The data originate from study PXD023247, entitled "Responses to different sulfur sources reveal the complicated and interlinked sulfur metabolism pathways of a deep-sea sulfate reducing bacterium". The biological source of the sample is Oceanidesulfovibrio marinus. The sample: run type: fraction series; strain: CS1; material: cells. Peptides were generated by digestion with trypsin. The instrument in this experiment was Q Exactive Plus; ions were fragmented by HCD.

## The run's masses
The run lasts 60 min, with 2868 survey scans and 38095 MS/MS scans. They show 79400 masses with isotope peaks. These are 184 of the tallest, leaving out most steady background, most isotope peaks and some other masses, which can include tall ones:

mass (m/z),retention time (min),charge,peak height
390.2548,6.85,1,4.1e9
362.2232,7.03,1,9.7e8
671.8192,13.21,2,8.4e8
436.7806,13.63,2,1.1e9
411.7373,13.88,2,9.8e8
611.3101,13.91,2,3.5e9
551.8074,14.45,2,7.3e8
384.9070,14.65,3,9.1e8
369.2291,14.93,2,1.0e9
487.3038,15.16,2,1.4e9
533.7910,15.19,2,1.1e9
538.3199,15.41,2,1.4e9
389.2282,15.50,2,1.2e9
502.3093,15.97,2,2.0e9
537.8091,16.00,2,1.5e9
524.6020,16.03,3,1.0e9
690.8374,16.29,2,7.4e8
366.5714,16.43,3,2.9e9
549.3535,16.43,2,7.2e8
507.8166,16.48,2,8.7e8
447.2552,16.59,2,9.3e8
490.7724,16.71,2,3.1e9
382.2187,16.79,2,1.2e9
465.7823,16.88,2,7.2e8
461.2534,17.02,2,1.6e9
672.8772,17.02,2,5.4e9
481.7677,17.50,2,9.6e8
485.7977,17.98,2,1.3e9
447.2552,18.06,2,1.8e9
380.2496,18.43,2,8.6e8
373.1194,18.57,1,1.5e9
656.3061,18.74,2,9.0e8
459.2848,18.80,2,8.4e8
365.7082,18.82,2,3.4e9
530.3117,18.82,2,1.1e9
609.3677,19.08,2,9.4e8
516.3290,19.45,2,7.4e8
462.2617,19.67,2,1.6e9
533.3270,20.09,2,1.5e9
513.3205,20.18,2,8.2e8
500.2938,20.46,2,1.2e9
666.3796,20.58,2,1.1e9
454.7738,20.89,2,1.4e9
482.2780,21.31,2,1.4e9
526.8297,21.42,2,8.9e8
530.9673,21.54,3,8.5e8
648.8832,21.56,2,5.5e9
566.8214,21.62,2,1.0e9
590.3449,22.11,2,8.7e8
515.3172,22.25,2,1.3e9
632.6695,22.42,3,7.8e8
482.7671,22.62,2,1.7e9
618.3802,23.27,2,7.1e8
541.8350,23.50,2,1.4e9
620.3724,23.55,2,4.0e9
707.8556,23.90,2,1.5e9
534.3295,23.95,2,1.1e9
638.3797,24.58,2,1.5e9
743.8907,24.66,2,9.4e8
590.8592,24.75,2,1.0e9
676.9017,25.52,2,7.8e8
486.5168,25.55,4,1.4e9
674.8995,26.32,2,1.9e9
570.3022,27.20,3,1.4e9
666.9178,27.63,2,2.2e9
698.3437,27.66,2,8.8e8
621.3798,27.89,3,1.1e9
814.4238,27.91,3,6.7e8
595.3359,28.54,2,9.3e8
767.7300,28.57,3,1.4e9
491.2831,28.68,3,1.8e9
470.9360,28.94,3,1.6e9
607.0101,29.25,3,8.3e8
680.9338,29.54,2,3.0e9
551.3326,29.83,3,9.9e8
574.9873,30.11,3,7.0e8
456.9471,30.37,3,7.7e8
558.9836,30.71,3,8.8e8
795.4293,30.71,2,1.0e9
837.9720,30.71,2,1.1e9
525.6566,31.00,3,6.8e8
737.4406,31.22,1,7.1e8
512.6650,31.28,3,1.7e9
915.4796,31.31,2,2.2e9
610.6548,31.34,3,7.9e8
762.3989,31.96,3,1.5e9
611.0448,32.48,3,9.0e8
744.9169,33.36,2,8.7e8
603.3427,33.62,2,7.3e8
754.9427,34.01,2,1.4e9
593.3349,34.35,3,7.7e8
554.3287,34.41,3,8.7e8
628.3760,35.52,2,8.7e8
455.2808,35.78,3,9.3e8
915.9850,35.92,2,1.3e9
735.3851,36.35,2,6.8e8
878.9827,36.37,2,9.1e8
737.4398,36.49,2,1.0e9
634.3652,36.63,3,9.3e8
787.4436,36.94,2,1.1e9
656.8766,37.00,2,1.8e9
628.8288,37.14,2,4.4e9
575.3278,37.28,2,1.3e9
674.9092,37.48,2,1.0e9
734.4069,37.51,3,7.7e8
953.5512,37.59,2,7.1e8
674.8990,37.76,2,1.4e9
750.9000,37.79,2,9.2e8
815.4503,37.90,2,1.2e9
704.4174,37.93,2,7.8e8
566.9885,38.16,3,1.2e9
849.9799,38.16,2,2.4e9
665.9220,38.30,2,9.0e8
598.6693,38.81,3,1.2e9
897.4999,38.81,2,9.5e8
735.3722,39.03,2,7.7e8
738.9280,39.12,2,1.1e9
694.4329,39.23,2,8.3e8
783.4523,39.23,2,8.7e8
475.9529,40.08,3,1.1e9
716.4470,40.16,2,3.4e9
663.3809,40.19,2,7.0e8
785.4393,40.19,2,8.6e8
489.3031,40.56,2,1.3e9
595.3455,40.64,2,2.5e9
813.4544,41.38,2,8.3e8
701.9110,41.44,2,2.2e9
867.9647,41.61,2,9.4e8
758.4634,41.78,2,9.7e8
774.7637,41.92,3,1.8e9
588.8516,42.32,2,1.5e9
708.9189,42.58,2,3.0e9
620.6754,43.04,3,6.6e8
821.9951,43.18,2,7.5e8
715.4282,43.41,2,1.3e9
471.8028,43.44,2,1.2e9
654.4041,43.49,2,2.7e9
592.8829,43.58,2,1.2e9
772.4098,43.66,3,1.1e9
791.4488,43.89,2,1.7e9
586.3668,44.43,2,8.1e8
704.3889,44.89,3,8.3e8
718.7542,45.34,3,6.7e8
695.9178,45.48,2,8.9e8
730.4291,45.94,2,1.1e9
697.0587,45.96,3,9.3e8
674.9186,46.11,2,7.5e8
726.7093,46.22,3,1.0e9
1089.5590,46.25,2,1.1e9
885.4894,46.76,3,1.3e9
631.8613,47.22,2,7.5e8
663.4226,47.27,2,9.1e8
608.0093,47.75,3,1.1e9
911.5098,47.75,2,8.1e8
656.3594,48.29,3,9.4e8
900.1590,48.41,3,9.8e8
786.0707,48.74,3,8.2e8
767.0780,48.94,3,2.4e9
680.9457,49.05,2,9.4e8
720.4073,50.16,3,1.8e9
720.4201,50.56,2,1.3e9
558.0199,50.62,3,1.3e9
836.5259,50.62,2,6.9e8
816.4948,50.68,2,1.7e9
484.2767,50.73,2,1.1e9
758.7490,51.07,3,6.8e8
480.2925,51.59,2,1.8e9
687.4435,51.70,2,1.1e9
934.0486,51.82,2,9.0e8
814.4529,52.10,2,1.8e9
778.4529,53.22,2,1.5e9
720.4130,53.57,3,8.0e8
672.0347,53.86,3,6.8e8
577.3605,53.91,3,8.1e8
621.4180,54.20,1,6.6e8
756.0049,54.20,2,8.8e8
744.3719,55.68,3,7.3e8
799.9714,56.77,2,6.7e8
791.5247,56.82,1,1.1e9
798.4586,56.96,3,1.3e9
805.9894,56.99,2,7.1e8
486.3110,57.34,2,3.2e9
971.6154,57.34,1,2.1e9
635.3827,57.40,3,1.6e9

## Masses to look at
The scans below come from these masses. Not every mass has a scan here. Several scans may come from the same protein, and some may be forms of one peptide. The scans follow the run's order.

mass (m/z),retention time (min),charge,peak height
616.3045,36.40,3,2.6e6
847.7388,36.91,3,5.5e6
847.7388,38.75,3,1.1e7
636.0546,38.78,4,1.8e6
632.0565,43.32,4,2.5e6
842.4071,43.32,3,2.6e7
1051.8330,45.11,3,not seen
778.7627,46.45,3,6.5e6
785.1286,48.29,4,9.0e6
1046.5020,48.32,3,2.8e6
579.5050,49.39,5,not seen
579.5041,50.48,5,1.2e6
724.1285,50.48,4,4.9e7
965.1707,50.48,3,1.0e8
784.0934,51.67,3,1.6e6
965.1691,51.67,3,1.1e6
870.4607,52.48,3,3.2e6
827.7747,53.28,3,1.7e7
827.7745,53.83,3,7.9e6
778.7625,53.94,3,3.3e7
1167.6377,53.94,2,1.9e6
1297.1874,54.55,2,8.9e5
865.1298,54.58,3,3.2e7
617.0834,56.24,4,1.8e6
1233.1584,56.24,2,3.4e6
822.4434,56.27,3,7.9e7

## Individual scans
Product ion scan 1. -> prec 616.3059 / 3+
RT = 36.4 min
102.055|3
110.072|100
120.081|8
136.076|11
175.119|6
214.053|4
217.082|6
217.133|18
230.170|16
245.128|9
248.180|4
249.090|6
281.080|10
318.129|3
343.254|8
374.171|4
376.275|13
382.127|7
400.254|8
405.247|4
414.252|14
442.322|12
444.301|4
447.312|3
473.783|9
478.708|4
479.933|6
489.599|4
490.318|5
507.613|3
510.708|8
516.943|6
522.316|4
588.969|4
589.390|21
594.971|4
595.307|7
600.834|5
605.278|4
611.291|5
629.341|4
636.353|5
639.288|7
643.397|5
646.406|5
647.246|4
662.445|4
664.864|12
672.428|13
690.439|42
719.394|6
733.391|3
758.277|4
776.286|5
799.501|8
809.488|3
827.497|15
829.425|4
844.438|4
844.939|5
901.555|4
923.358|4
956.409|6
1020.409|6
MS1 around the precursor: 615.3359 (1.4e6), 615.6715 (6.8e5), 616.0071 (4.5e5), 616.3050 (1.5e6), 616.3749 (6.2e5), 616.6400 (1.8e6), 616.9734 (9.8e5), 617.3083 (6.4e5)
Leading candidate: [TMT6plex]-LVFTHPFEAGHTM[Oxidation]D
Posterior probability: 99%
Alternative assignments: none found
Source protein: DUF4198 domain-containing protein (DQK91_18590, A0A6P1ZCS2)
Matched peaks: 110.072 = imm H, 690.439 = b4, 589.390 = b3, 217.133 = int(PF-CO), 230.170 = cleaved tag, 827.497 = b5, 414.252 = b5++, 672.428 = b4-H2O, 664.864 = b10++, 442.322 = b2, 281.080 = y2, 245.128 = int(PF), 510.708 = y9++, 343.254 = b1, 799.501 = a5, 120.081 = imm F, 595.307 = prec-CH4SO+++ M+1, 382.127 = y3, 639.288 = int(PFEAGH), 1020.409 = y9, 956.409 = y9-CH4SO, 217.082 = y2-CH4SO, 249.090 = int(TM[Oxidation]), 600.834 = b8++, 776.286 = y7, 636.353 = b9++, 478.708 = y9-CH4SO++, 374.171 = int(PFE), 923.358 = y8, 647.246 = y6, 662.445 = a4, 405.247 = b5-H2O++, 594.971 = prec-CH4SO+++, 758.277 = y7-H2O, 809.488 = b5-H2O, 318.129 = y3-CH4SO, 733.391 = b11++, 102.055 = imm E

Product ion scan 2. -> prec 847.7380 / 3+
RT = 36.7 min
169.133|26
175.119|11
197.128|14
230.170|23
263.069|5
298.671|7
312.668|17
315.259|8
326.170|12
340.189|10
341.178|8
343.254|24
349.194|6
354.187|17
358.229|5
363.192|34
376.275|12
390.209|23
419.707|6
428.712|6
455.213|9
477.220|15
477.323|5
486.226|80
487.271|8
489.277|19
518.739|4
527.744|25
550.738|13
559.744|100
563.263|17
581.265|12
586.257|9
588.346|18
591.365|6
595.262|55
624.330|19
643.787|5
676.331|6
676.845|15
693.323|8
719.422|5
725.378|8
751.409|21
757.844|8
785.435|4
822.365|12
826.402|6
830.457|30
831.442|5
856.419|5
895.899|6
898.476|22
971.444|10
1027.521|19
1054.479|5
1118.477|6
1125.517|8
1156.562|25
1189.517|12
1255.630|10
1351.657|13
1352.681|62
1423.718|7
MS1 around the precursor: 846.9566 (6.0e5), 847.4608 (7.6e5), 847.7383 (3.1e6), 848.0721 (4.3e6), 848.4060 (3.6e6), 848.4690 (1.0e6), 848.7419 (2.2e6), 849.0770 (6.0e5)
Leading candidate: [TMT6plex]-EAGHTMDM[Oxidation]APVEEFYVVSQR
Posterior probability: 99%
Alternative assignments: none found
Source protein: DUF4198 domain-containing protein (DQK91_18590, A0A6P1ZCS2)
Matched peaks: 559.744 = b8++, 486.226 = b7++, 1352.681 = y11, 595.262 = b9++, 363.192 = b5++, 169.133 = int(PV-CO), 1156.562 = y9, 390.209 = y3, 230.170 = cleaved tag, 898.476 = y7, 751.409 = y6, 489.277 = y4, 624.330 = b4, 1027.521 = y8, 588.346 = y5, 354.187 = b5-H2O++, 312.668 = b4++, 477.220 = b7-H2O++, 676.845 = y11++, 197.128 = int(PV), 550.738 = b8-H2O++, 1189.517 = b9, 822.365 = b13++, 326.170 = int(PVE), 175.119 = y1, 971.444 = b7, 1255.630 = y10, 455.213 = int(PVEE), 586.257 = b9-H2O++, 693.323 = b11++, 487.271 = b3, 1125.517 = b9-CH4SO, 725.378 = b5, 757.844 = b12++, 1423.718 = y12, 826.402 = prec-CH4SO+++, 419.707 = b6-H2O++, 1118.477 = b8, 895.899 = b14++, 428.712 = b6++, 643.787 = b10++, 263.069 = int(DM[Oxidation]), 856.419 = b6, 1054.479 = b8-CH4SO

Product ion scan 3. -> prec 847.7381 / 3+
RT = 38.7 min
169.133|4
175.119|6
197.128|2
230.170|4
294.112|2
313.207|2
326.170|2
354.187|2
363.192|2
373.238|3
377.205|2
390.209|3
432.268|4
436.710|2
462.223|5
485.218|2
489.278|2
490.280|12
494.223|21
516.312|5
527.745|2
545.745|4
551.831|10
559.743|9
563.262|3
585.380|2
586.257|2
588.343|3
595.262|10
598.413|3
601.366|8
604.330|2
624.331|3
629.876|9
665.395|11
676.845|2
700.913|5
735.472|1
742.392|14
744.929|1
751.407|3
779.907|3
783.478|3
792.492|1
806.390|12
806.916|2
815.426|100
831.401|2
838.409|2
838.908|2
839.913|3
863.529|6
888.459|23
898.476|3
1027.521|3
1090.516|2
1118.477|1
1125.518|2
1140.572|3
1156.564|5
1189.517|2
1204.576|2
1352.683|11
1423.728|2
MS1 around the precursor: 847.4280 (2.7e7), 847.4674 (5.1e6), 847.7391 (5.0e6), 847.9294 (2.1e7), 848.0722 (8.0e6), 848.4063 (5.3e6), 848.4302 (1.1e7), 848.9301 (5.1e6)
Same precursor as scan 2, but 2 min later. A modification may sit on another residue here, which would move the fragments between the two sites. Recurring here: that scan's y5, y6, y7, y8, y9, y11, y11++ and y12.
Leading candidate: [TMT6plex]-EAGHTM[Oxidation]DMAPVEEFYVVSQR
Posterior probability: 98%
Alternative assignments: none found
Source protein: DUF4198 domain-containing protein (DQK91_18590, A0A6P1ZCS2)
Matched peaks: 494.223 = b7++, 1352.683 = y11, 595.262 = b9++, 559.743 = b8++, 175.119 = y1, 1156.564 = y9, 230.170 = cleaved tag, 898.476 = y7, 1027.521 = y8, 624.331 = b4, 751.407 = y6, 588.343 = y5, 390.209 = y3, 489.278 = y4, 485.218 = b7-H2O++, 676.845 = y11++, 586.257 = b9-H2O++, 1189.517 = b9, 1125.518 = b9-CH4SO, 1423.728 = y12, 326.170 = int(PVE), 436.710 = b6++, 363.192 = b5++, 354.187 = b5-H2O++, 1118.477 = b8

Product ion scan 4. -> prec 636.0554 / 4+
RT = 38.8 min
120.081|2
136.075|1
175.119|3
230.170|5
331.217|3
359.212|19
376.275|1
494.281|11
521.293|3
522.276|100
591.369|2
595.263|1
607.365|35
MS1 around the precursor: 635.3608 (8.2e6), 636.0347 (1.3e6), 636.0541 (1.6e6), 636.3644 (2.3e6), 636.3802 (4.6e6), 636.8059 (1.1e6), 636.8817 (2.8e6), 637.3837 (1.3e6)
Leading candidate: [TMT6plex]-EAGHTMDM[Oxidation]APVEEFYVVSQR
Posterior probability: 30%
Alternative assignments: [TMT6plex]-EAGHTM[Oxidation]DMAPVEEFYVVSQR (30%); none of these (40%)
These differ only in where the modification sits.
Source protein: DUF4198 domain-containing protein (DQK91_18590, A0A6P1ZCS2), if the peptide is right
Matched peaks for the leading candidate: 359.212 = b1, 230.170 = cleaved tag, 175.119 = y1, 331.217 = a1, 120.081 = imm F, 595.263 = b9++, 136.075 = imm Y

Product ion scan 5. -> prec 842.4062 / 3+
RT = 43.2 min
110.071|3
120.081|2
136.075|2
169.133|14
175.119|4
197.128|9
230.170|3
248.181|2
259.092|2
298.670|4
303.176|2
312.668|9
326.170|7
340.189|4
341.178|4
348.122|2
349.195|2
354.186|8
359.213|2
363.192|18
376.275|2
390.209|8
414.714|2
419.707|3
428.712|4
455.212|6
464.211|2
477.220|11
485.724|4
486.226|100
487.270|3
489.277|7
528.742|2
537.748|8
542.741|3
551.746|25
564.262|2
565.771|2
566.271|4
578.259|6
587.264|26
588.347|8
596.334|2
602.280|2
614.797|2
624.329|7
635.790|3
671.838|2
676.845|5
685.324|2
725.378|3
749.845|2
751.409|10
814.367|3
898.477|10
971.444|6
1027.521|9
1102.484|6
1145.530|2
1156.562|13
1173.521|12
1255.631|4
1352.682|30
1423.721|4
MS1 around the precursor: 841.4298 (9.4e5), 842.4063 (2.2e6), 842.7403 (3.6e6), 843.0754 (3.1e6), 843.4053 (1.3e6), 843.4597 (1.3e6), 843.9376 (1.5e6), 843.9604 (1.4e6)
Relative to scan 2, the neutral mass is about 16.00 Da lighter. The peaks in common include scan 2's y6, y7, y8, y9, y10, y11, y11++ and y12. Shifted by that mass, divided by the ion's charge: that scan's b8 to 1102.484, b8++ to 551.746, b9 to 1173.521, b9++ to 587.264, b10++ to 635.790.
Leading candidate: [TMT6plex]-EAGHTMDMAPVEEFYVVSQR
Posterior probability: 99%
Alternative assignments: none found
Source protein: DUF4198 domain-containing protein (DQK91_18590, A0A6P1ZCS2)
Matched peaks: 486.226 = b7++, 1352.682 = y11, 587.264 = b9++, 551.746 = b8++, 363.192 = b5++, 169.133 = int(PV-CO), 1156.562 = y9, 1173.521 = b9, 477.220 = b7-H2O++, 751.409 = y6, 898.477 = y7, 197.128 = int(PV), 312.668 = b4++, 1027.521 = y8, 390.209 = y3, 354.186 = b5-H2O++, 588.347 = y5, 624.329 = b4, 489.277 = y4, 326.170 = int(PVE), 1102.484 = b8, 971.444 = b7, 455.212 = int(PVEE), 578.259 = b9-H2O++, 676.845 = y11++, 175.119 = y1, 1423.721 = y12, 1255.631 = y10, 428.712 = b6++, 487.270 = b3, 542.741 = b8-H2O++, 635.790 = b10++, 230.170 = cleaved tag, 814.367 = b13++, 725.378 = b5, 419.707 = b6-H2O++, 110.071 = imm H, 602.280 = int(PVEEF), 348.122 = int(TMD), 136.075 = imm Y, 120.081 = imm F, 1145.530 = a9, 749.845 = b12++, 596.334 = a4, 359.213 = b1, 685.324 = b11++, 303.176 = y2, 259.092 = int(EE)

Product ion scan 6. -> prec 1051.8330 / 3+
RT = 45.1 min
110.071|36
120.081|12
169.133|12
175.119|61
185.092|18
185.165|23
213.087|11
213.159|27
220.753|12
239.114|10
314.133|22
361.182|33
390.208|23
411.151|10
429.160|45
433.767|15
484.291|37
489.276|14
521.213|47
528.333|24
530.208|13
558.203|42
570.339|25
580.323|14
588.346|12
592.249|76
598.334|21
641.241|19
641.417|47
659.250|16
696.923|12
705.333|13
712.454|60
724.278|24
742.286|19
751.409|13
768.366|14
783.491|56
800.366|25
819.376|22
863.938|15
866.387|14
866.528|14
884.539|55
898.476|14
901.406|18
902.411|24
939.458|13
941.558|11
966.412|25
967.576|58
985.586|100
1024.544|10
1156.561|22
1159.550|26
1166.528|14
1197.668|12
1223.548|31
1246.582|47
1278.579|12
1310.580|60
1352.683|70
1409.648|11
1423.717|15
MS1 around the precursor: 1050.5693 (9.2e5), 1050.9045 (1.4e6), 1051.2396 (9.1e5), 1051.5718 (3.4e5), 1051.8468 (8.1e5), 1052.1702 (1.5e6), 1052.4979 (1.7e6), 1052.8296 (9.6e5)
Compared with scan 3, the neutral mass is about 612.28 Da heavier. Recurring here: that scan's y3, y4, y5, y6, y7, y9, y11 and y12. Shifted by that mass, divided by the ion's charge: scan 3's b7++ to 800.366 (b14++ here), b9++ to 901.406 (b16++ here).
Leading candidate: LVFTHPFEAGHTM[Oxidation]DMAPVEEFYVVSQR
Posterior probability: 85%
Alternative assignments: none of these (15%)
Source protein: DUF4198 domain-containing protein (DQK91_18590, A0A6P1ZCS2)
Matched peaks: 1352.683 = y11, 175.119 = y1, 1246.582 = y22-CH4SO++, 110.071 = imm H, 213.159 = b2, 570.339 = y5-H2O, 800.366 = b14++, 390.208 = y3, 185.165 = a2, 1156.561 = y9, 598.334 = b5, 901.406 = b16++, 1423.717 = y12, 898.476 = y7, 580.323 = b5-H2O, 489.276 = y4, 751.409 = y6, 588.346 = y5, 1278.579 = y22++, 120.081 = imm F

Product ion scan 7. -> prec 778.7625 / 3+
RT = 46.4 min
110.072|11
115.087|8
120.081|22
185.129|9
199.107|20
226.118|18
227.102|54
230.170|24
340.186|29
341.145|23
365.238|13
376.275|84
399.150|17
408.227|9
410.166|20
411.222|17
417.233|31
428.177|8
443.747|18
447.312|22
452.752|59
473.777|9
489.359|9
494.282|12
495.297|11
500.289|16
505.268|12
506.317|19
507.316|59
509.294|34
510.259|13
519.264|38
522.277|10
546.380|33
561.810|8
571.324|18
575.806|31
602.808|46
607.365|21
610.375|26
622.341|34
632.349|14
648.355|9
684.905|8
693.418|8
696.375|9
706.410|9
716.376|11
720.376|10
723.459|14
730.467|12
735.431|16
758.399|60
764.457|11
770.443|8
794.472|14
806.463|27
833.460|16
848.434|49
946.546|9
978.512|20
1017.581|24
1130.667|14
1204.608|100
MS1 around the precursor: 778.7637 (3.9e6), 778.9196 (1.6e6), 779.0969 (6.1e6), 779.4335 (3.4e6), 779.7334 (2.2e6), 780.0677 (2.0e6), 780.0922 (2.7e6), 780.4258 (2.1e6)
Leading candidate: [TMT6plex]-IYTPEIALPEGDALDMK[TMT6plex]
Posterior probability: 99%
Alternative assignments: none found
Source protein: DUF4198 domain-containing protein (DQK91_18590, A0A6P1ZCS2)
Matched peaks: 1204.608 = y9, 376.275 = y1, 507.316 = y2, 602.808 = y9++, 622.341 = y3, 340.186 = int(PEI), 806.463 = y5, 230.170 = cleaved tag, 1017.581 = b7, 607.365 = b3, 978.512 = y7, 506.317 = b2, 399.150 = int(PEGD), 411.222 = int(PEIA), 833.460 = b5, 735.431 = y4, 1130.667 = b8, 946.546 = b6

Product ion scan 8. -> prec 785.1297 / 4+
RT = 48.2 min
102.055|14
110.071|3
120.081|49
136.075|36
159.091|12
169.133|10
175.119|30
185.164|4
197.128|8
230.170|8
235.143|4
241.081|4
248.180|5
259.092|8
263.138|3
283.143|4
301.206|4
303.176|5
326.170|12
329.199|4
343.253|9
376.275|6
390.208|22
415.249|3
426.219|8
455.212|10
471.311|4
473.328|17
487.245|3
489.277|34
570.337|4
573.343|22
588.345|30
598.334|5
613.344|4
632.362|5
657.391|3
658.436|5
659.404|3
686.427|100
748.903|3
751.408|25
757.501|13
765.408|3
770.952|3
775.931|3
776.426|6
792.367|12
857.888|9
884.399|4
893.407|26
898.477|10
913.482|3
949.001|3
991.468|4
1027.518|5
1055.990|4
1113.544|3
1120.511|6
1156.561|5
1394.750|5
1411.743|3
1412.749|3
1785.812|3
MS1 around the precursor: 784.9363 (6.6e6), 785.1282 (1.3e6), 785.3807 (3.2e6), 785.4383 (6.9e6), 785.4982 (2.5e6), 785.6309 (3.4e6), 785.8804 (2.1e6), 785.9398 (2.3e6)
Against scan 6, this peptide measures about 15.99 Da lighter. Recurring here: that scan's b5, y1, y3, y4, y5, y6, y7 and y9. Moved by the same mass, divided by the ion's charge: scan 6's b14++ to 792.367, b16++ to 893.407.
Leading candidate: LVFTHPFEAGHTMDMAPVEEFYVVSQR
Posterior probability: 99%
Alternative assignments: none found
Source protein: DUF4198 domain-containing protein (DQK91_18590, A0A6P1ZCS2)
Matched peaks: 120.081 = imm F, 136.075 = imm Y, 489.277 = y4, 588.345 = y5, 175.119 = y1, 893.407 = b16++, 751.408 = y6, 390.208 = y3, 102.055 = imm E, 792.367 = b14++, 326.170 = int(PVE), 898.477 = y7, 169.133 = int(PV-CO), 455.212 = int(PVEE), 857.888 = b15++, 197.128 = int(PV), 259.092 = int(EE), 1120.511 = b20++, 303.176 = y2, 1027.518 = y8, 598.334 = b5, 1156.561 = y9, 235.143 = int(YV-CO), 1055.990 = b19++, 991.468 = b18++, 241.081 = int(EE-H2O), 185.164 = a2, 570.337 = y5-H2O, 884.399 = b16-H2O++, 110.071 = imm H, 263.138 = int(YV), 1785.812 = b16

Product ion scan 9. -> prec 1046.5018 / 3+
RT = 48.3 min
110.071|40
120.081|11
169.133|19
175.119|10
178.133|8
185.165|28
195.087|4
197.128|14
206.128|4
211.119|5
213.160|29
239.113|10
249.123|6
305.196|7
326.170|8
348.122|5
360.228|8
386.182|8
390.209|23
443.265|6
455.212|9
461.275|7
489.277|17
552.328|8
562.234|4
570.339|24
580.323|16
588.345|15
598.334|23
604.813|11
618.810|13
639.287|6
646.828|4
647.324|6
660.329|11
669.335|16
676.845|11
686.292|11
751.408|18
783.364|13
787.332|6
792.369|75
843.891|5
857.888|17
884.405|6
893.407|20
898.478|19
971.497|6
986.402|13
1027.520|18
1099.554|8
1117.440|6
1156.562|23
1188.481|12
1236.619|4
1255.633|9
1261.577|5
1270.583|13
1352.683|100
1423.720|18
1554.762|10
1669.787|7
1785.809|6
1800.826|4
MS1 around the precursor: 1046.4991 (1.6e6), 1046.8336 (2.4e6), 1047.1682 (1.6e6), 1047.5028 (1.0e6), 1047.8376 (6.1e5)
Same neutral mass as scan 8, at another charge and at about the same time. Shared peaks include scan 8's y1, y3, y4, y5, y6, y7, y8 and y9.
Leading candidate: LVFTHPFEAGHTMDMAPVEEFYVVSQR
Posterior probability: 99%
Alternative assignments: none found
Source protein: DUF4198 domain-containing protein (DQK91_18590, A0A6P1ZCS2)
Matched peaks: 1352.683 = y11, 792.369 = b14++, 110.071 = imm H, 213.160 = b2, 185.165 = a2, 570.339 = y5-H2O, 390.209 = y3, 1156.562 = y9, 598.334 = b5, 893.407 = b16++, 169.133 = int(PV-CO), 898.478 = y7, 751.408 = y6, 1423.720 = y12, 1027.520 = y8, 489.277 = y4, 857.888 = b15++, 580.323 = b5-H2O, 669.335 = b12++, 588.345 = y5, 197.128 = int(PV), 783.364 = b14-H2O++, 618.810 = b11++, 1270.583 = y22++, 676.845 = y11++, 120.081 = imm F, 660.329 = b12-H2O++, 175.119 = y1, 1554.762 = y13, 239.113 = int(TH), 1255.633 = y10, 455.212 = int(PVEE), 386.182 = int(FTH), 360.228 = b3, 326.170 = int(PVE), 1099.554 = b10, 461.275 = b4, 1669.787 = y14, 639.287 = int(PFEAGH), 1785.809 = b16, 249.123 = int(FT), 884.405 = b16-H2O++, 443.265 = b4-H2O, 971.497 = b8, 1261.577 = y22-H2O++, 348.122 = int(TMD), 211.119 = int(TH-CO), 1800.826 = y15, 1236.619 = b11, 195.087 = int(GH)

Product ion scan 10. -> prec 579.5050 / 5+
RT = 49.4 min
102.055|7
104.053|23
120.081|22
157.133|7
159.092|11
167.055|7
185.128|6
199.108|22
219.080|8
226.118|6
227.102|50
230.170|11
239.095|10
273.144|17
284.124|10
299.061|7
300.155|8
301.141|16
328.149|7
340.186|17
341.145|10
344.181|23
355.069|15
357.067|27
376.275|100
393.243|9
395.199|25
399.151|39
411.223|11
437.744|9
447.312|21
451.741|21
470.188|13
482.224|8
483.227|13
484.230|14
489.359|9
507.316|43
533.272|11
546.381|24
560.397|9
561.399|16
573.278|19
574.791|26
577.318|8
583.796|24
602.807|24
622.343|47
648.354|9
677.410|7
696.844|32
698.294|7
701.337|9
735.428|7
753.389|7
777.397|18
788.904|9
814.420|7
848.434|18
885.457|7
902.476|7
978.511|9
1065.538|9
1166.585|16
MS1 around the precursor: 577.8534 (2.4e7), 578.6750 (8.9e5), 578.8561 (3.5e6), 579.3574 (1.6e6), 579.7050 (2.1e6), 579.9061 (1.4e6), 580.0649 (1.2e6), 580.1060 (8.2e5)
Against scan 7, the neutral mass is about 559.22 Da heavier. Recurring here: that scan's y1, y2, y3, y4, y7 and y9++. Shifted by that mass: scan 7's b2 to 1065.538 (b6 here), b3 to 1166.585 (b7 here).
Leading candidate: [TMT6plex]-HFQM[Oxidation]IYTPEIALPEGDALDMK[TMT6plex]
Posterior probability: 98%
Alternative assignments: none found
Source protein: DUF4198 domain-containing protein (DQK91_18590, A0A6P1ZCS2)
Matched peaks: 376.275 = y1, 227.102 = int(PE), 622.343 = y3, 507.316 = y2, 399.151 = int(PEGD), 696.844 = b9++, 574.791 = b7-H2O++, 395.199 = b4++, 583.796 = b7++, 602.807 = y9++, 104.053 = imm M, 120.081 = imm F, 199.108 = int(TP), 451.741 = b5++, 340.186 = int(PEI), 1166.585 = b7, 470.188 = int(PEGDA), 533.272 = b6++, 411.223 = int(PEIA), 230.170 = cleaved tag, 284.124 = int(PEG), 1065.538 = b6, 978.511 = y7, 788.904 = b11++, 300.155 = int(DAL), 735.428 = y4, 102.055 = imm E, 902.476 = b5, 157.133 = int(IA-CO), 328.149 = int(TPE), 753.389 = b10++, 185.128 = int(IA)

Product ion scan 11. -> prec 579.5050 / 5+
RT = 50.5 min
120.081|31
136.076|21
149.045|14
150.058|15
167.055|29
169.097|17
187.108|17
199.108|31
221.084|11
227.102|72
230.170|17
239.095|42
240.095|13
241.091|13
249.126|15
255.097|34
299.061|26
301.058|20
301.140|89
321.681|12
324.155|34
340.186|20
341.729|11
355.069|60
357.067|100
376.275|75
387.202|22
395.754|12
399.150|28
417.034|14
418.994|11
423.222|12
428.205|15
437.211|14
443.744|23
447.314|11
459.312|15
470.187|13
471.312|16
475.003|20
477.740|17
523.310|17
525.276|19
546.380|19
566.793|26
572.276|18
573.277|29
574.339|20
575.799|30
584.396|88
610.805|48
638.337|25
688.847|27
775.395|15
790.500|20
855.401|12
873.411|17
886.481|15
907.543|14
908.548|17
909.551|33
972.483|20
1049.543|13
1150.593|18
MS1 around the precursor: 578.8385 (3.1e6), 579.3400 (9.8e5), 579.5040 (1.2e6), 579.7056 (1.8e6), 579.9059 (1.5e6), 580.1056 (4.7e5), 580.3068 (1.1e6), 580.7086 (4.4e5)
Leading candidate: [TMT6plex]-HFQMIYTPEIALPEGDALDM[Oxidation]K[TMT6plex]
Posterior probability: 99%
Alternative assignments: none found
Source protein: DUF4198 domain-containing protein (DQK91_18590, A0A6P1ZCS2)
Matched peaks: 376.275 = y1, 610.805 = y9++, 120.081 = imm F, 575.799 = b7++, 399.150 = int(PEGD), 688.847 = b9++, 566.793 = b7-H2O++, 638.337 = y3, 443.744 = b5++, 387.202 = b4++, 136.076 = imm Y, 340.186 = int(PEI), 574.339 = y3-CH4SO, 525.276 = b6++, 1150.593 = b7, 523.310 = y2, 230.170 = cleaved tag, 459.312 = y2-CH4SO, 886.481 = b5, 470.187 = int(PEGDA), 1049.543 = b6, 321.681 = b3++

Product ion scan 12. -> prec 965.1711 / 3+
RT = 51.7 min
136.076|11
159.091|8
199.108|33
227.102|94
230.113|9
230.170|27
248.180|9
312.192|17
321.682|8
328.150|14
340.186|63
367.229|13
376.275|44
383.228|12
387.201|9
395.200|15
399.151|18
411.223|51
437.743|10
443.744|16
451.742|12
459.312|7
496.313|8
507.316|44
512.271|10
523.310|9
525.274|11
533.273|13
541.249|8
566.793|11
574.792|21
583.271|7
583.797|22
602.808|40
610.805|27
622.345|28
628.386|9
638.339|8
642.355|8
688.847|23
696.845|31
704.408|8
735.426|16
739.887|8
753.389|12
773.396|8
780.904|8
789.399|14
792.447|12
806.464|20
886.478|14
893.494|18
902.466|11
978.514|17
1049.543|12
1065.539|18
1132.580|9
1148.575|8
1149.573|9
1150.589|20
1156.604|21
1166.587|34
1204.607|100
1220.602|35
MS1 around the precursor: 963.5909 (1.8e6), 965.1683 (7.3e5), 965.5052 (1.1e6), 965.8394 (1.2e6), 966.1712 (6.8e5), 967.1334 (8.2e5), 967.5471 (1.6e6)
Same neutral mass as scan 10, in a different charge state, but 2 min later. The peaks in common include scan 10's b9++, b10++, y1, y2, y3, y4, y7 and y9++.
Leading candidate: [TMT6plex]-HFQM[Oxidation]IYTPEIALPEGDALDMK[TMT6plex]
Posterior probability: 99%
Alternative assignments: none found
Source protein: DUF4198 domain-containing protein (DQK91_18590, A0A6P1ZCS2)
Matched peaks: 1204.607 = y9, 227.102 = int(PE), 340.186 = int(PEI), 411.223 = int(PEIA), 376.275 = y1, 507.316 = y2, 602.808 = y9++, 1166.587 = b7, 199.108 = int(TP), 696.845 = b9++, 622.345 = y3, 230.170 = cleaved tag, 583.797 = b7++, 574.792 = b7-H2O++, 806.464 = y5, 1065.539 = b6, 399.151 = int(PEGD), 978.514 = y7, 735.426 = y4, 395.200 = b4++, 328.150 = int(TPE), 789.399 = b4, 533.273 = b6++, 367.229 = b1, 451.742 = b5++, 753.389 = b10++, 136.076 = imm Y, 1149.573 = b7-H2O M+1, 642.355 = b3, 1148.575 = b7-H2O, 321.682 = b3++, 583.271 = int(PEGDAL)

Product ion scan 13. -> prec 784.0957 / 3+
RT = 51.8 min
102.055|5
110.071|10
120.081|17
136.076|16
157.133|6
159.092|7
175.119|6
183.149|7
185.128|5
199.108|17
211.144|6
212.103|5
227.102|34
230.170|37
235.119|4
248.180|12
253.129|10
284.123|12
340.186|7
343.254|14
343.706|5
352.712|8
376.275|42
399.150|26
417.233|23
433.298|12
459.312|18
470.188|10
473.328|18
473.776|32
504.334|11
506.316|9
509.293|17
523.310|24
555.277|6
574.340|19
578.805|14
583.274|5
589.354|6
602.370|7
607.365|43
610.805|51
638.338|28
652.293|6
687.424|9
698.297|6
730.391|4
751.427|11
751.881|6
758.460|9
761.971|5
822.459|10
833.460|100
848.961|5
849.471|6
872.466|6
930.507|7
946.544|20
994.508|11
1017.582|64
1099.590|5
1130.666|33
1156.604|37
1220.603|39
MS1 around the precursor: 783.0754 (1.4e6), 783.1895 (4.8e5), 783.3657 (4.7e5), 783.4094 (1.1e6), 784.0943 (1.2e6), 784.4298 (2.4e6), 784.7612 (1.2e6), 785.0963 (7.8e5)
Compared with scan 7, the neutral mass is about 16.00 Da heavier. Recurring here: scan 7's b2, b3, b5, b6, b7, b8 and y1. Moved by the same mass: that scan's y2 to 523.310, y3 to 638.338, y4 to 751.427, y5 to 822.459, y7 to 994.508.
Leading candidate: [TMT6plex]-IYTPEIALPEGDALDM[Oxidation]K[TMT6plex]
Posterior probability: 99%
Alternative assignments: none found
Source protein: DUF4198 domain-containing protein (DQK91_18590, A0A6P1ZCS2)
Matched peaks: 833.460 = b5, 1017.582 = b7, 610.805 = y9++, 607.365 = b3, 376.275 = y1, 1220.603 = y9, 1156.604 = y9-CH4SO, 230.170 = cleaved tag, 227.102 = int(PE), 1130.666 = b8, 638.338 = y3, 399.150 = int(PEGD), 523.310 = y2, 946.544 = b6, 574.340 = y3-CH4SO, 459.312 = y2-CH4SO, 199.108 = int(TP), 136.076 = imm Y, 578.805 = y9-CH4SO++, 343.254 = b1, 284.123 = int(PEG), 994.508 = y7, 751.427 = y4, 470.188 = int(PEGDA), 822.459 = y5, 687.424 = y4-CH4SO, 758.460 = y5-CH4SO, 506.316 = b2, 930.507 = y7-CH4SO, 183.149 = int(LP-CO), 340.186 = int(PEI), 157.133 = int(IA-CO), 211.144 = int(LP), 589.354 = b3-H2O, 185.128 = int(IA), 583.274 = int(PEGDAL), 102.055 = imm E

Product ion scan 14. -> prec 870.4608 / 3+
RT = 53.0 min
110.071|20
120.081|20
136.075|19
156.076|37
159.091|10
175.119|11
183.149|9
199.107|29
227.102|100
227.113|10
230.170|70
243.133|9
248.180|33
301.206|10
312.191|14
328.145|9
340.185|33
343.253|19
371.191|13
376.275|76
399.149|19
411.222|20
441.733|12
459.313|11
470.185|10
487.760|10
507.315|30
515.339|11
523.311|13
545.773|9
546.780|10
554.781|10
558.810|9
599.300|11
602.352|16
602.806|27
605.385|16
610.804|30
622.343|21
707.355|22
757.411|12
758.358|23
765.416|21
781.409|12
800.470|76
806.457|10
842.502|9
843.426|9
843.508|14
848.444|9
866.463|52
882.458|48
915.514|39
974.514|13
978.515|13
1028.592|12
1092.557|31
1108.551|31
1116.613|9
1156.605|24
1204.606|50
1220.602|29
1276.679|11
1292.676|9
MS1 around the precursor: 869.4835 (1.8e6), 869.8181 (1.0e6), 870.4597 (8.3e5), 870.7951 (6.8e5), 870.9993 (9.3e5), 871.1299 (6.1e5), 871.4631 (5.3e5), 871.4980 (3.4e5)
Against scan 10, this peptide measures about 284.13 Da lighter. The peaks in common include that scan's y1, y2, y3, y7 and y9++. Shifted by that mass: scan 10's b6 to 781.409 (b4 here), b7 to 882.458 (b5 here).
Leading candidate: [TMT6plex]-QM[Oxidation]IYTPEIALPEGDALDMK[TMT6plex]
Posterior probability: 65%
Alternative assignments: [TMT6plex]-QMIYTP[Oxidation]EIALPEGDALDMK[TMT6plex] (25%); [TMT6plex]-QMIYTPEIALP[Oxidation]EGDALDMK[TMT6plex] (10%)
These differ only in where the modification sits.
Source protein: DUF4198 domain-containing protein (DQK91_18590, A0A6P1ZCS2)
Matched peaks for the leading candidate: 376.275 = y1, 230.170 = cleaved tag, 1204.606 = y9, 882.458 = b5, 915.514 = b6-CH4SO, 340.185 = int(PEI), 1108.551 = b7, 507.315 = y2, 602.806 = y9++, 622.343 = y3, 411.222 = int(PEIA), 136.075 = imm Y, 399.149 = int(PEGD), 978.515 = y7, 781.409 = b4, 470.185 = int(PEGDA), 806.457 = y5, 1292.676 = b9

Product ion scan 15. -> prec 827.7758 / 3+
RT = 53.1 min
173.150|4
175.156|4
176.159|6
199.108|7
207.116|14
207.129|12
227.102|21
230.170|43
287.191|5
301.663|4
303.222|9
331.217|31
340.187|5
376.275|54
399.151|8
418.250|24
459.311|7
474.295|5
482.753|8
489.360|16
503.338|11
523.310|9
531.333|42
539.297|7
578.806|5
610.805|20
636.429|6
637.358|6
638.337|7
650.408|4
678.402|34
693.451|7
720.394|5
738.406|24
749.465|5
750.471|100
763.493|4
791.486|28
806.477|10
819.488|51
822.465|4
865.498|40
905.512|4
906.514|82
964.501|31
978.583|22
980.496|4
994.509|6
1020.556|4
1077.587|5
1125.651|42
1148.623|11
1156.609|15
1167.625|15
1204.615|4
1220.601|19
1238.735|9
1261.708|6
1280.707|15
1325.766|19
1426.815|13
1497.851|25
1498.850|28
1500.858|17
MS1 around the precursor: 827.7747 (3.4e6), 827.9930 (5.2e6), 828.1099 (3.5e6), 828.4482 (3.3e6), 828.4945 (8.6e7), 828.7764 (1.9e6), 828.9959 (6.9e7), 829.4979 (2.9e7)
Against scan 13, this peptide measures about 131.04 Da heavier. Recurring here: that scan's y1, y2, y3, y5, y7, y9 and y9++. Moved by the same mass: scan 13's b1 to 474.295 (b2 here), b2 to 637.358 (b3 here), b3 to 738.406 (b4 here), b5 to 964.501 (b6 here), b6 to 1077.587 (b7 here).
Leading candidate: [TMT6plex]-MIYTPEIALPEGDALDM[Oxidation]K[TMT6plex]
Posterior probability: 99%
Alternative assignments: none found
Source protein: DUF4198 domain-containing protein (DQK91_18590, A0A6P1ZCS2)
Matched peaks: 376.275 = y1, 230.170 = cleaved tag, 964.501 = b6, 738.406 = b4, 610.805 = y9++, 1220.601 = y9, 1156.609 = y9-CH4SO, 1148.623 = b8, 523.310 = y2, 459.311 = y2-CH4SO, 638.337 = y3, 1261.708 = b9, 637.358 = b3, 994.509 = y7, 720.394 = b4-H2O, 578.806 = y9-CH4SO++, 1077.587 = b7, 474.295 = b2, 822.465 = y5

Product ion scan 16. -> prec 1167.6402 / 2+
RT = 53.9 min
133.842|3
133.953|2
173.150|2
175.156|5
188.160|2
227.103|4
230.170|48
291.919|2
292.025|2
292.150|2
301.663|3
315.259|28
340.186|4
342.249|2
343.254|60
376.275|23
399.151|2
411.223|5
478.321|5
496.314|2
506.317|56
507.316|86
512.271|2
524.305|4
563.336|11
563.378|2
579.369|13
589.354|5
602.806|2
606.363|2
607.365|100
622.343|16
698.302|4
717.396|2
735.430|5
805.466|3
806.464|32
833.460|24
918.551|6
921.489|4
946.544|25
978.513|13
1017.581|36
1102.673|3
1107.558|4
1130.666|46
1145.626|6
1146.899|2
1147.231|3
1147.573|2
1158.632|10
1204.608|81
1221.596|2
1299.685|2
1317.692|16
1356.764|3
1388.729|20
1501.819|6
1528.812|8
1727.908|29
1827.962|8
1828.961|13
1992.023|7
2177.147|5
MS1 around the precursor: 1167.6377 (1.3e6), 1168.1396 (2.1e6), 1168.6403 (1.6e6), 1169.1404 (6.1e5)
Same neutral mass as scan 7, at another charge, but 7 min later. Recurring here: scan 7's y1, y2, y3, y4, y5, y7, y9 and y9++.
Leading candidate: [TMT6plex]-IYTPEIALPEGDALDMK[TMT6plex]
Posterior probability: 99%
Alternative assignments: none found
Source protein: DUF4198 domain-containing protein (DQK91_18590, A0A6P1ZCS2)
Matched peaks: 607.365 = b3, 507.316 = y2, 1204.608 = y9, 343.254 = b1, 506.317 = b2, 230.170 = cleaved tag, 1130.666 = b8, 1017.581 = b7, 806.464 = y5, 1727.908 = y14, 315.259 = a1, 946.544 = b6, 833.460 = b5, 376.275 = y1, 1388.729 = y11, 1317.692 = y10, 622.343 = y3, 1828.961 = y15, 978.513 = y7, 579.369 = a3, 1158.632 = prec-H2O++, 1528.812 = b12, 1827.962 = b15, 1992.023 = y16, 1501.819 = y12, 918.551 = a6, 411.223 = int(PEIA), 478.321 = a2, 589.354 = b3-H2O, 735.430 = y4, 340.186 = int(PEI), 227.103 = int(PE), 921.489 = y6, 524.305 = int(PEIAL), 1107.558 = y8, 805.466 = a5, 1102.673 = a8, 1356.764 = b10, 1299.685 = y10-H2O, 602.806 = y9++, 399.151 = int(PEGD)

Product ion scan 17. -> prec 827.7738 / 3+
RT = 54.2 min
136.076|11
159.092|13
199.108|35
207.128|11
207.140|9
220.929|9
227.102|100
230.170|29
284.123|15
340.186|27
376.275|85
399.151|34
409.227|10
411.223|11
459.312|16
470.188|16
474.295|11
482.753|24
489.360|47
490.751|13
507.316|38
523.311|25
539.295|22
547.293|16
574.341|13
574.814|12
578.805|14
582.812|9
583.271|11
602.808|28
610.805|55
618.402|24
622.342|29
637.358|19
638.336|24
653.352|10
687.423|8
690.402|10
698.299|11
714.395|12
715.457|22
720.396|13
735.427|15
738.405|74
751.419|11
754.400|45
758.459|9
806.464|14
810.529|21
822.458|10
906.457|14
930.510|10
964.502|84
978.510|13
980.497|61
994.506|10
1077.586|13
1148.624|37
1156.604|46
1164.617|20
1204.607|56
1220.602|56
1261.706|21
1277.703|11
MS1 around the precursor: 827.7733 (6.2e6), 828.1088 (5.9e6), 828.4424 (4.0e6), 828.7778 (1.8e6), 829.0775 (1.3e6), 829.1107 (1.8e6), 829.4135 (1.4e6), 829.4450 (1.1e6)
Leading candidate: [TMT6plex]-MIYTPEIALPEGDALDM[Oxidation]K[TMT6plex]
Posterior probability: 50%
Alternative assignments: [TMT6plex]-MIYTPEIALP[Oxidation]EGDALDMK[TMT6plex] (50%)
These differ only in where the modification sits.
Source protein: DUF4198 domain-containing protein (DQK91_18590, A0A6P1ZCS2)
Matched peaks for the leading candidate: 376.275 = y1, 964.502 = b6, 738.405 = b4, 1220.602 = y9, 610.805 = y9++, 1156.604 = y9-CH4SO, 1148.624 = b8, 399.151 = int(PEGD), 230.170 = cleaved tag, 340.186 = int(PEI), 523.311 = y2, 638.336 = y3, 1261.706 = b9, 637.358 = b3, 470.188 = int(PEGDA), 459.312 = y2-CH4SO, 284.123 = int(PEG), 578.805 = y9-CH4SO++, 574.341 = y3-CH4SO, 720.396 = b4-H2O, 1077.586 = b7, 136.076 = imm Y, 411.223 = int(PEIA), 474.295 = b2, 583.271 = int(PEGDAL), 751.419 = y4, 994.506 = y7, 930.510 = y7-CH4SO, 822.458 = y5, 758.459 = y5-CH4SO, 687.423 = y4-CH4SO

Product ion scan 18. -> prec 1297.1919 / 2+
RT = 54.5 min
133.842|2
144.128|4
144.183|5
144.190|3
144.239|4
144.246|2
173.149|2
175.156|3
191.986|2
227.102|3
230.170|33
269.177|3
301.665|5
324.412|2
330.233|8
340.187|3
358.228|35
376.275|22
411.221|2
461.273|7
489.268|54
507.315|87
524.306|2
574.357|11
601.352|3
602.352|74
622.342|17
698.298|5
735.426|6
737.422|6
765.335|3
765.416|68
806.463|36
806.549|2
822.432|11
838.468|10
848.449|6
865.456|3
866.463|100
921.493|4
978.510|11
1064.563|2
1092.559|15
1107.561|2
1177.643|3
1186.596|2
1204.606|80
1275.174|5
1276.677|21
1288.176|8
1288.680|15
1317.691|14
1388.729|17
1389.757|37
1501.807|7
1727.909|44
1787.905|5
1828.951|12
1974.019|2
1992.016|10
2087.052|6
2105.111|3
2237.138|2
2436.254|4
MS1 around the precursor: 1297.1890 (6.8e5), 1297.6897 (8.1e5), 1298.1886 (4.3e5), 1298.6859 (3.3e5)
Relative to scan 16, the neutral mass is about 259.10 Da heavier. Recurring here: scan 16's y8, y9, y10, y11, y12, y14, y15 and y16. Moved by the same mass: that scan's b1 to 602.352 (b3 here), b2 to 765.416 (b4 here), b3 to 866.463 (b5 here), b5 to 1092.559 (b7 here), b7 to 1276.677 (b9 here).
Leading candidate: [TMT6plex]-QMIYTPEIALPEGDALDMK[TMT6plex]
Posterior probability: 99%
Alternative assignments: none found
Source protein: DUF4198 domain-containing protein (DQK91_18590, A0A6P1ZCS2)
Matched peaks: 866.463 = b5, 507.315 = y2, 1204.606 = y9, 602.352 = b3, 765.416 = b4, 489.268 = b2, 1727.909 = y14, 1389.757 = b10, 806.463 = y5, 358.228 = b1, 230.170 = cleaved tag, 376.275 = y1, 1276.677 = b9, 622.342 = y3, 1388.729 = y11, 1288.680 = prec-NH3++, 1092.559 = b7, 1317.691 = y10, 1828.951 = y15, 978.510 = y7, 574.357 = a3, 1992.016 = y16, 838.468 = a5, 330.233 = a1, 1288.176 = prec-H2O++, 461.273 = a2, 1501.807 = y12, 735.426 = y4, 848.449 = b5-H2O, 2087.052 = b17, 737.422 = a4, 1787.905 = b14, 921.493 = y6, 2105.111 = y17, 227.102 = int(PE), 340.187 = int(PEI), 1064.563 = a7, 411.221 = int(PEIA), 1186.596 = y9-H2O, 1107.561 = y8, 524.306 = int(PEIAL), 1974.019 = y16-H2O

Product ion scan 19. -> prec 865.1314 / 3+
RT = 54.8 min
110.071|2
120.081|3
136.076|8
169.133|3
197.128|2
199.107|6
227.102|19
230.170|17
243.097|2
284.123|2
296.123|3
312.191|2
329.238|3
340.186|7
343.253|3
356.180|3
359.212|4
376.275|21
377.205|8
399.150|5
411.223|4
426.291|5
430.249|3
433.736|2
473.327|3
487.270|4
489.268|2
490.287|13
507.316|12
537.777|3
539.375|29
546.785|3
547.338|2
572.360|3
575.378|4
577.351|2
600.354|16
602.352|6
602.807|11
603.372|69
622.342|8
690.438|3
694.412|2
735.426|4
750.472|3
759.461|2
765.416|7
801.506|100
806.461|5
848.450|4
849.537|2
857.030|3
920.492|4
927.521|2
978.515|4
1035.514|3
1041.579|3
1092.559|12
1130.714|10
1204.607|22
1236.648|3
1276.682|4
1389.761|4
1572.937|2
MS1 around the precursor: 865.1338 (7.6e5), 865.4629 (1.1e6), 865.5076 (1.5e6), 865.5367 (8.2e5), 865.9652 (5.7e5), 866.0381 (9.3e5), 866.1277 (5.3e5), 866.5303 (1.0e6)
Same neutral mass as scan 18, in a different charge state and at about the same time. The peaks in common include that scan's b10, y1, y2, y3, y4, y5, y7 and y9.
Leading candidate: [TMT6plex]-QMIYTPEIALPEGDALDMK[TMT6plex]
Posterior probability: 99%
Alternative assignments: none found
Source protein: DUF4198 domain-containing protein (DQK91_18590, A0A6P1ZCS2)
Matched peaks: 1204.607 = y9, 376.275 = y1, 230.170 = cleaved tag, 490.287 = y2-NH3, 507.316 = y2, 1092.559 = b7, 602.807 = y9++, 622.342 = y3, 136.076 = imm Y, 765.416 = b4, 340.186 = int(PEI), 602.352 = b3, 399.150 = int(PEGD), 806.461 = y5, 411.223 = int(PEIA), 978.515 = y7, 1276.682 = b9, 735.426 = y4, 848.450 = b5-H2O, 1389.761 = b10, 359.212 = y4-H2O++, 489.268 = b2, 284.123 = int(PEG)

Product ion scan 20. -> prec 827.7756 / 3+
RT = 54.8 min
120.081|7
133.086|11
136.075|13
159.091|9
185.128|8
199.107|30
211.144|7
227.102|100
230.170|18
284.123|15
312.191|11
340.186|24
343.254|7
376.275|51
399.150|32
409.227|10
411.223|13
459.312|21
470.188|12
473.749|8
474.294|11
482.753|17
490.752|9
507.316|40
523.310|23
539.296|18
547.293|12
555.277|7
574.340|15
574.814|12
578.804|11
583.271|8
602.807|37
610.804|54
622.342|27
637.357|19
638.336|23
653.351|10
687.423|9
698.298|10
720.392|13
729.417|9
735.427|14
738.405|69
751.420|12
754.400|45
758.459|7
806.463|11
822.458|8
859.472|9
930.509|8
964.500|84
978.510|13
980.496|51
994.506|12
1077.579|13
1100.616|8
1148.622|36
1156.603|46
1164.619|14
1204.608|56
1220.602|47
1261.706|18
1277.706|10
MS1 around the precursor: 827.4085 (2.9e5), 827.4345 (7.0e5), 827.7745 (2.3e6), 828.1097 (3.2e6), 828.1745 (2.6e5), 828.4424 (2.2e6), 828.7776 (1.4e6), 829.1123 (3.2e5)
Same precursor as scan 15, but 2 min later. Recurring here: that scan's b9, y1, y2, y3, y5, y7, y9 and y9++.
Leading candidate: [TMT6plex]-MIYTPEIALPEGDALDM[Oxidation]K[TMT6plex]
Posterior probability: 95%
Alternative assignments: [TMT6plex]-MIYTPEIALP[Oxidation]EGDALDMK[TMT6plex] (5%)
These differ only in where the modification sits.
Source protein: DUF4198 domain-containing protein (DQK91_18590, A0A6P1ZCS2)
Matched peaks for the leading candidate: 964.500 = b6, 738.405 = b4, 610.804 = y9++, 376.275 = y1, 1220.602 = y9, 1156.603 = y9-CH4SO, 1148.622 = b8, 399.150 = int(PEGD), 340.186 = int(PEI), 638.336 = y3, 523.310 = y2, 459.312 = y2-CH4SO, 637.357 = b3, 230.170 = cleaved tag, 1261.706 = b9, 284.123 = int(PEG), 574.340 = y3-CH4SO, 1077.579 = b7, 136.075 = imm Y, 411.223 = int(PEIA), 720.392 = b4-H2O, 751.420 = y4, 470.188 = int(PEGDA), 994.506 = y7, 474.294 = b2, 578.804 = y9-CH4SO++, 687.423 = y4-CH4SO, 930.509 = y7-CH4SO, 822.458 = y5, 583.271 = int(PEGDAL), 758.459 = y5-CH4SO

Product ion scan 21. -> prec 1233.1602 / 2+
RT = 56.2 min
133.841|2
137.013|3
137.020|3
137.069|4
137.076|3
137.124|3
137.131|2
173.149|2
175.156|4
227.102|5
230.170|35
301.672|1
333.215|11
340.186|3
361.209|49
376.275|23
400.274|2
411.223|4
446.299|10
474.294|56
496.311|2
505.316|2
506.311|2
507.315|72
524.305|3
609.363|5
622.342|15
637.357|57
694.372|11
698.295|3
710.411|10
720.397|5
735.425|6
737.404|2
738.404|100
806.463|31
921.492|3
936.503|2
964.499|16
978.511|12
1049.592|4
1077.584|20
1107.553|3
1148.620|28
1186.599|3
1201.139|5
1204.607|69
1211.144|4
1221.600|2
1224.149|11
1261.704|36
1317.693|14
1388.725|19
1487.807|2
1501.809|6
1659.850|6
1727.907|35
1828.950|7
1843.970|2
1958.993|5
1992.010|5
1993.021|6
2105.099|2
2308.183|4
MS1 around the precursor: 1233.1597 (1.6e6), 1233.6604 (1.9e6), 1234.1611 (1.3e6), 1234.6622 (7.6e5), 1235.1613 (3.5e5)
Relative to scan 20, the neutral mass is about 16.00 Da lighter. The peaks in common include scan 20's b2, b3, b4, b6, b7, b8, b9 and y1. Shifted by that mass: scan 20's y2 to 507.315, y3 to 622.342, y4 to 735.425, y5 to 806.463, y7 to 978.511.
Leading candidate: [TMT6plex]-MIYTPEIALPEGDALDMK[TMT6plex]
Posterior probability: 99%
Alternative assignments: none found
Source protein: DUF4198 domain-containing protein (DQK91_18590, A0A6P1ZCS2)
Matched peaks: 738.404 = b4, 507.315 = y2, 1204.607 = y9, 637.357 = b3, 474.294 = b2, 361.209 = b1, 1261.704 = b9, 1727.907 = y14, 230.170 = cleaved tag, 806.463 = y5, 1148.620 = b8, 376.275 = y1, 1077.584 = b7, 1388.725 = y11, 964.499 = b6, 622.342 = y3, 1317.693 = y10, 978.511 = y7, 333.215 = a1, 1224.149 = prec-H2O++, 710.411 = a4, 446.299 = a2, 1828.950 = y15, 1501.809 = y12, 1993.021 = y16 M+1, 735.425 = y4, 1659.850 = b13, 609.363 = a3, 720.397 = b4-H2O, 227.102 = int(PE), 1958.993 = b16, 1992.010 = y16, 411.223 = int(PEIA), 1049.592 = a7, 340.186 = int(PEI), 524.305 = int(PEIAL), 1107.553 = y8, 921.492 = y6, 1186.599 = y9-H2O, 936.503 = a6, 2105.099 = y17, 1843.970 = b15, 1487.807 = b11

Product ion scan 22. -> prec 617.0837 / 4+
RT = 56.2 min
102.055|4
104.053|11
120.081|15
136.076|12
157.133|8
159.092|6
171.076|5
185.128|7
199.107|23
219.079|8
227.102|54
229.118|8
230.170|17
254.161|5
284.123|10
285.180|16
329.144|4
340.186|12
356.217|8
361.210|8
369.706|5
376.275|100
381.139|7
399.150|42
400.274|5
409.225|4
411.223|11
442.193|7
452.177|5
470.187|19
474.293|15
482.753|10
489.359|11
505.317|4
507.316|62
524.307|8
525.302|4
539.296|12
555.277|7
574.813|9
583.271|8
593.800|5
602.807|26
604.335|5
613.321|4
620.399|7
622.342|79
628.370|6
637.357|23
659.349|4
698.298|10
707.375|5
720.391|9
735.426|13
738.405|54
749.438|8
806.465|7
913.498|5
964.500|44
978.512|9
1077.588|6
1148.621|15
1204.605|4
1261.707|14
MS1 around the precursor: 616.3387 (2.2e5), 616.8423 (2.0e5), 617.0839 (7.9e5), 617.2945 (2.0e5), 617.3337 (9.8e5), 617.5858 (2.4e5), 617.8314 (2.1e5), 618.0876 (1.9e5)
The same neutral mass as scan 21, in a different charge state and at about the same time. Shared peaks include that scan's b9, y1, y2, y3, y4, y5, y7 and y9.
Leading candidate: [TMT6plex]-MIYTPEIALPEGDALDMK[TMT6plex]
Posterior probability: 99%
Alternative assignments: none found
Source protein: DUF4198 domain-containing protein (DQK91_18590, A0A6P1ZCS2)
Matched peaks: 376.275 = y1, 622.342 = y3, 507.316 = y2, 227.102 = int(PE), 738.405 = b4, 964.500 = b6, 399.150 = int(PEGD), 602.807 = y9++, 199.107 = int(TP), 637.357 = b3, 470.187 = int(PEGDA), 230.170 = cleaved tag, 474.293 = b2, 1148.621 = b8, 1261.707 = b9, 735.426 = y4, 340.186 = int(PEI), 136.076 = imm Y, 411.223 = int(PEIA), 104.053 = imm M, 284.123 = int(PEG), 720.391 = b4-H2O, 978.512 = y7, 361.210 = b1, 524.307 = int(PEIAL), 157.133 = int(IA-CO), 229.118 = int(LD), 583.271 = int(PEGDAL), 806.465 = y5, 185.128 = int(IA), 1077.588 = b7, 254.161 = y2++, 604.335 = y3-H2O, 593.800 = y9-H2O++, 659.349 = y10++, 102.055 = imm E, 1204.605 = y9

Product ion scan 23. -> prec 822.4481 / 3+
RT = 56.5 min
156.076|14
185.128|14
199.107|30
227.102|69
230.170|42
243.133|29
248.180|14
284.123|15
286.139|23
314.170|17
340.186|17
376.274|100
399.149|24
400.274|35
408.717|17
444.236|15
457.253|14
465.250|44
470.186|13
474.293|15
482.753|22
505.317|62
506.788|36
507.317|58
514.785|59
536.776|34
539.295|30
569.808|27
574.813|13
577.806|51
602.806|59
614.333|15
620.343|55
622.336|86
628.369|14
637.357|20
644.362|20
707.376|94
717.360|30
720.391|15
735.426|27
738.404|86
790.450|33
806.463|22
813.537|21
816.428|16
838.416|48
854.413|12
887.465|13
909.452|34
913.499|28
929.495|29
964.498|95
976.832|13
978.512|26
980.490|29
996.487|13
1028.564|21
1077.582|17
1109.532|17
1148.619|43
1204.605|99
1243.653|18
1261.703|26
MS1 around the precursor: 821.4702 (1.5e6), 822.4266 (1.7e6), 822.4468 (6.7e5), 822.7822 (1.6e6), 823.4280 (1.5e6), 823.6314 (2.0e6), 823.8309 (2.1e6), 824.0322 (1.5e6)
The same neutral mass as scan 21, at another charge and at about the same time. The peaks in common include scan 21's b9, y1, y2, y3, y4, y5, y7 and y9.
Leading candidate: [TMT6plex]-MIYTPEIALPEGDALDMK[TMT6plex]
Posterior probability: 90%
Alternative assignments: none found
Source protein: DUF4198 domain-containing protein (DQK91_18590, A0A6P1ZCS2)
Matched peaks: 376.274 = y1, 1204.605 = y9, 964.498 = b6, 738.404 = b4, 622.336 = y3, 602.806 = y9++, 507.317 = y2, 1148.619 = b8, 230.170 = cleaved tag, 735.426 = y4, 1261.703 = b9, 978.512 = y7, 399.149 = int(PEGD), 806.463 = y5, 637.357 = b3, 340.186 = int(PEI), 314.170 = int(EIA), 1077.582 = b7, 816.428 = prec-H2O+++, 474.293 = b2, 720.391 = b4-H2O, 284.123 = int(PEG), 470.186 = int(PEGDA)

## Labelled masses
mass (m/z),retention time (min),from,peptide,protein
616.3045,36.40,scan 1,[TMT6plex]-LVFTHPFEAGHTM[Oxidation]D,DUF4198 domain-containing protein (A0A6P1ZCS2)
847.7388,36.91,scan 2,[TMT6plex]-EAGHTMDM[Oxidation]APVEEFYVVSQR,DUF4198 domain-containing protein (A0A6P1ZCS2)
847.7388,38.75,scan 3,[TMT6plex]-EAGHTM[Oxidation]DMAPVEEFYVVSQR,DUF4198 domain-containing protein (A0A6P1ZCS2)
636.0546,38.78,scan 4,[TMT6plex]-EAGHTMDM[Oxidation]APVEEFYVVSQR (only a guess),"DUF4198 domain-containing protein (A0A6P1ZCS2), if the peptide is right"
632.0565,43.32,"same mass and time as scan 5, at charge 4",[TMT6plex]-EAGHTMDMAPVEEFYVVSQR,DUF4198 domain-containing protein (A0A6P1ZCS2)
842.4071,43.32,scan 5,[TMT6plex]-EAGHTMDMAPVEEFYVVSQR,DUF4198 domain-containing protein (A0A6P1ZCS2)
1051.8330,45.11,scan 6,LVFTHPFEAGHTM[Oxidation]DMAPVEEFYVVSQR,DUF4198 domain-containing protein (A0A6P1ZCS2)
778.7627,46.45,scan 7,[TMT6plex]-IYTPEIALPEGDALDMK[TMT6plex],DUF4198 domain-containing protein (A0A6P1ZCS2)
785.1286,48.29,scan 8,LVFTHPFEAGHTMDMAPVEEFYVVSQR,DUF4198 domain-containing protein (A0A6P1ZCS2)
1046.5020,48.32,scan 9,LVFTHPFEAGHTMDMAPVEEFYVVSQR,DUF4198 domain-containing protein (A0A6P1ZCS2)
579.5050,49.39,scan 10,[TMT6plex]-HFQM[Oxidation]IYTPEIALPEGDALDMK[TMT6plex],DUF4198 domain-containing protein (A0A6P1ZCS2)
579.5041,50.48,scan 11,[TMT6plex]-HFQMIYTPEIALPEGDALDM[Oxidation]K[TMT6plex],DUF4198 domain-containing protein (A0A6P1ZCS2)
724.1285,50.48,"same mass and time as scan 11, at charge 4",[TMT6plex]-HFQMIYTPEIALPEGDALDM[Oxidation]K[TMT6plex],DUF4198 domain-containing protein (A0A6P1ZCS2)
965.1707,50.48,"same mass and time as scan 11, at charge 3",[TMT6plex]-HFQMIYTPEIALPEGDALDM[Oxidation]K[TMT6plex],DUF4198 domain-containing protein (A0A6P1ZCS2)
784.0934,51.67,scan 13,[TMT6plex]-IYTPEIALPEGDALDM[Oxidation]K[TMT6plex],DUF4198 domain-containing protein (A0A6P1ZCS2)
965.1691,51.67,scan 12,[TMT6plex]-HFQM[Oxidation]IYTPEIALPEGDALDMK[TMT6plex],DUF4198 domain-containing protein (A0A6P1ZCS2)
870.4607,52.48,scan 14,[TMT6plex]-QM[Oxidation]IYTPEIALPEGDALDMK[TMT6plex] (site uncertain),DUF4198 domain-containing protein (A0A6P1ZCS2)
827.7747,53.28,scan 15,[TMT6plex]-MIYTPEIALPEGDALDM[Oxidation]K[TMT6plex],DUF4198 domain-containing protein (A0A6P1ZCS2)
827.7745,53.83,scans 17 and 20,[TMT6plex]-MIYTPEIALPEGDALDM[Oxidation]K[TMT6plex] (site uncertain),DUF4198 domain-containing protein (A0A6P1ZCS2)
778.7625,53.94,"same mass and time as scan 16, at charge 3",[TMT6plex]-IYTPEIALPEGDALDMK[TMT6plex],DUF4198 domain-containing protein (A0A6P1ZCS2)
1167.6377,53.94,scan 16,[TMT6plex]-IYTPEIALPEGDALDMK[TMT6plex],DUF4198 domain-containing protein (A0A6P1ZCS2)
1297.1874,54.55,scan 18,[TMT6plex]-QMIYTPEIALPEGDALDMK[TMT6plex],DUF4198 domain-containing protein (A0A6P1ZCS2)
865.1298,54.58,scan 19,[TMT6plex]-QMIYTPEIALPEGDALDMK[TMT6plex],DUF4198 domain-containing protein (A0A6P1ZCS2)
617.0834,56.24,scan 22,[TMT6plex]-MIYTPEIALPEGDALDMK[TMT6plex],DUF4198 domain-containing protein (A0A6P1ZCS2)
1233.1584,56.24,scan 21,[TMT6plex]-MIYTPEIALPEGDALDMK[TMT6plex],DUF4198 domain-containing protein (A0A6P1ZCS2)
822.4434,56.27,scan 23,[TMT6plex]-MIYTPEIALPEGDALDMK[TMT6plex],DUF4198 domain-containing protein (A0A6P1ZCS2)

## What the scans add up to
- Scans 1, 2, 3, 5, 6, 7, 8, 9, 10, 11, 12, 13, 14, 15, 16, 17, 18, 19, 20, 21, 22 and 23: 7 peptides of DUF4198 domain-containing protein (DQK91_18590, A0A6P1ZCS2). These scans cover residues 21-68 of its 273 residues. Scan 4 may belong here too.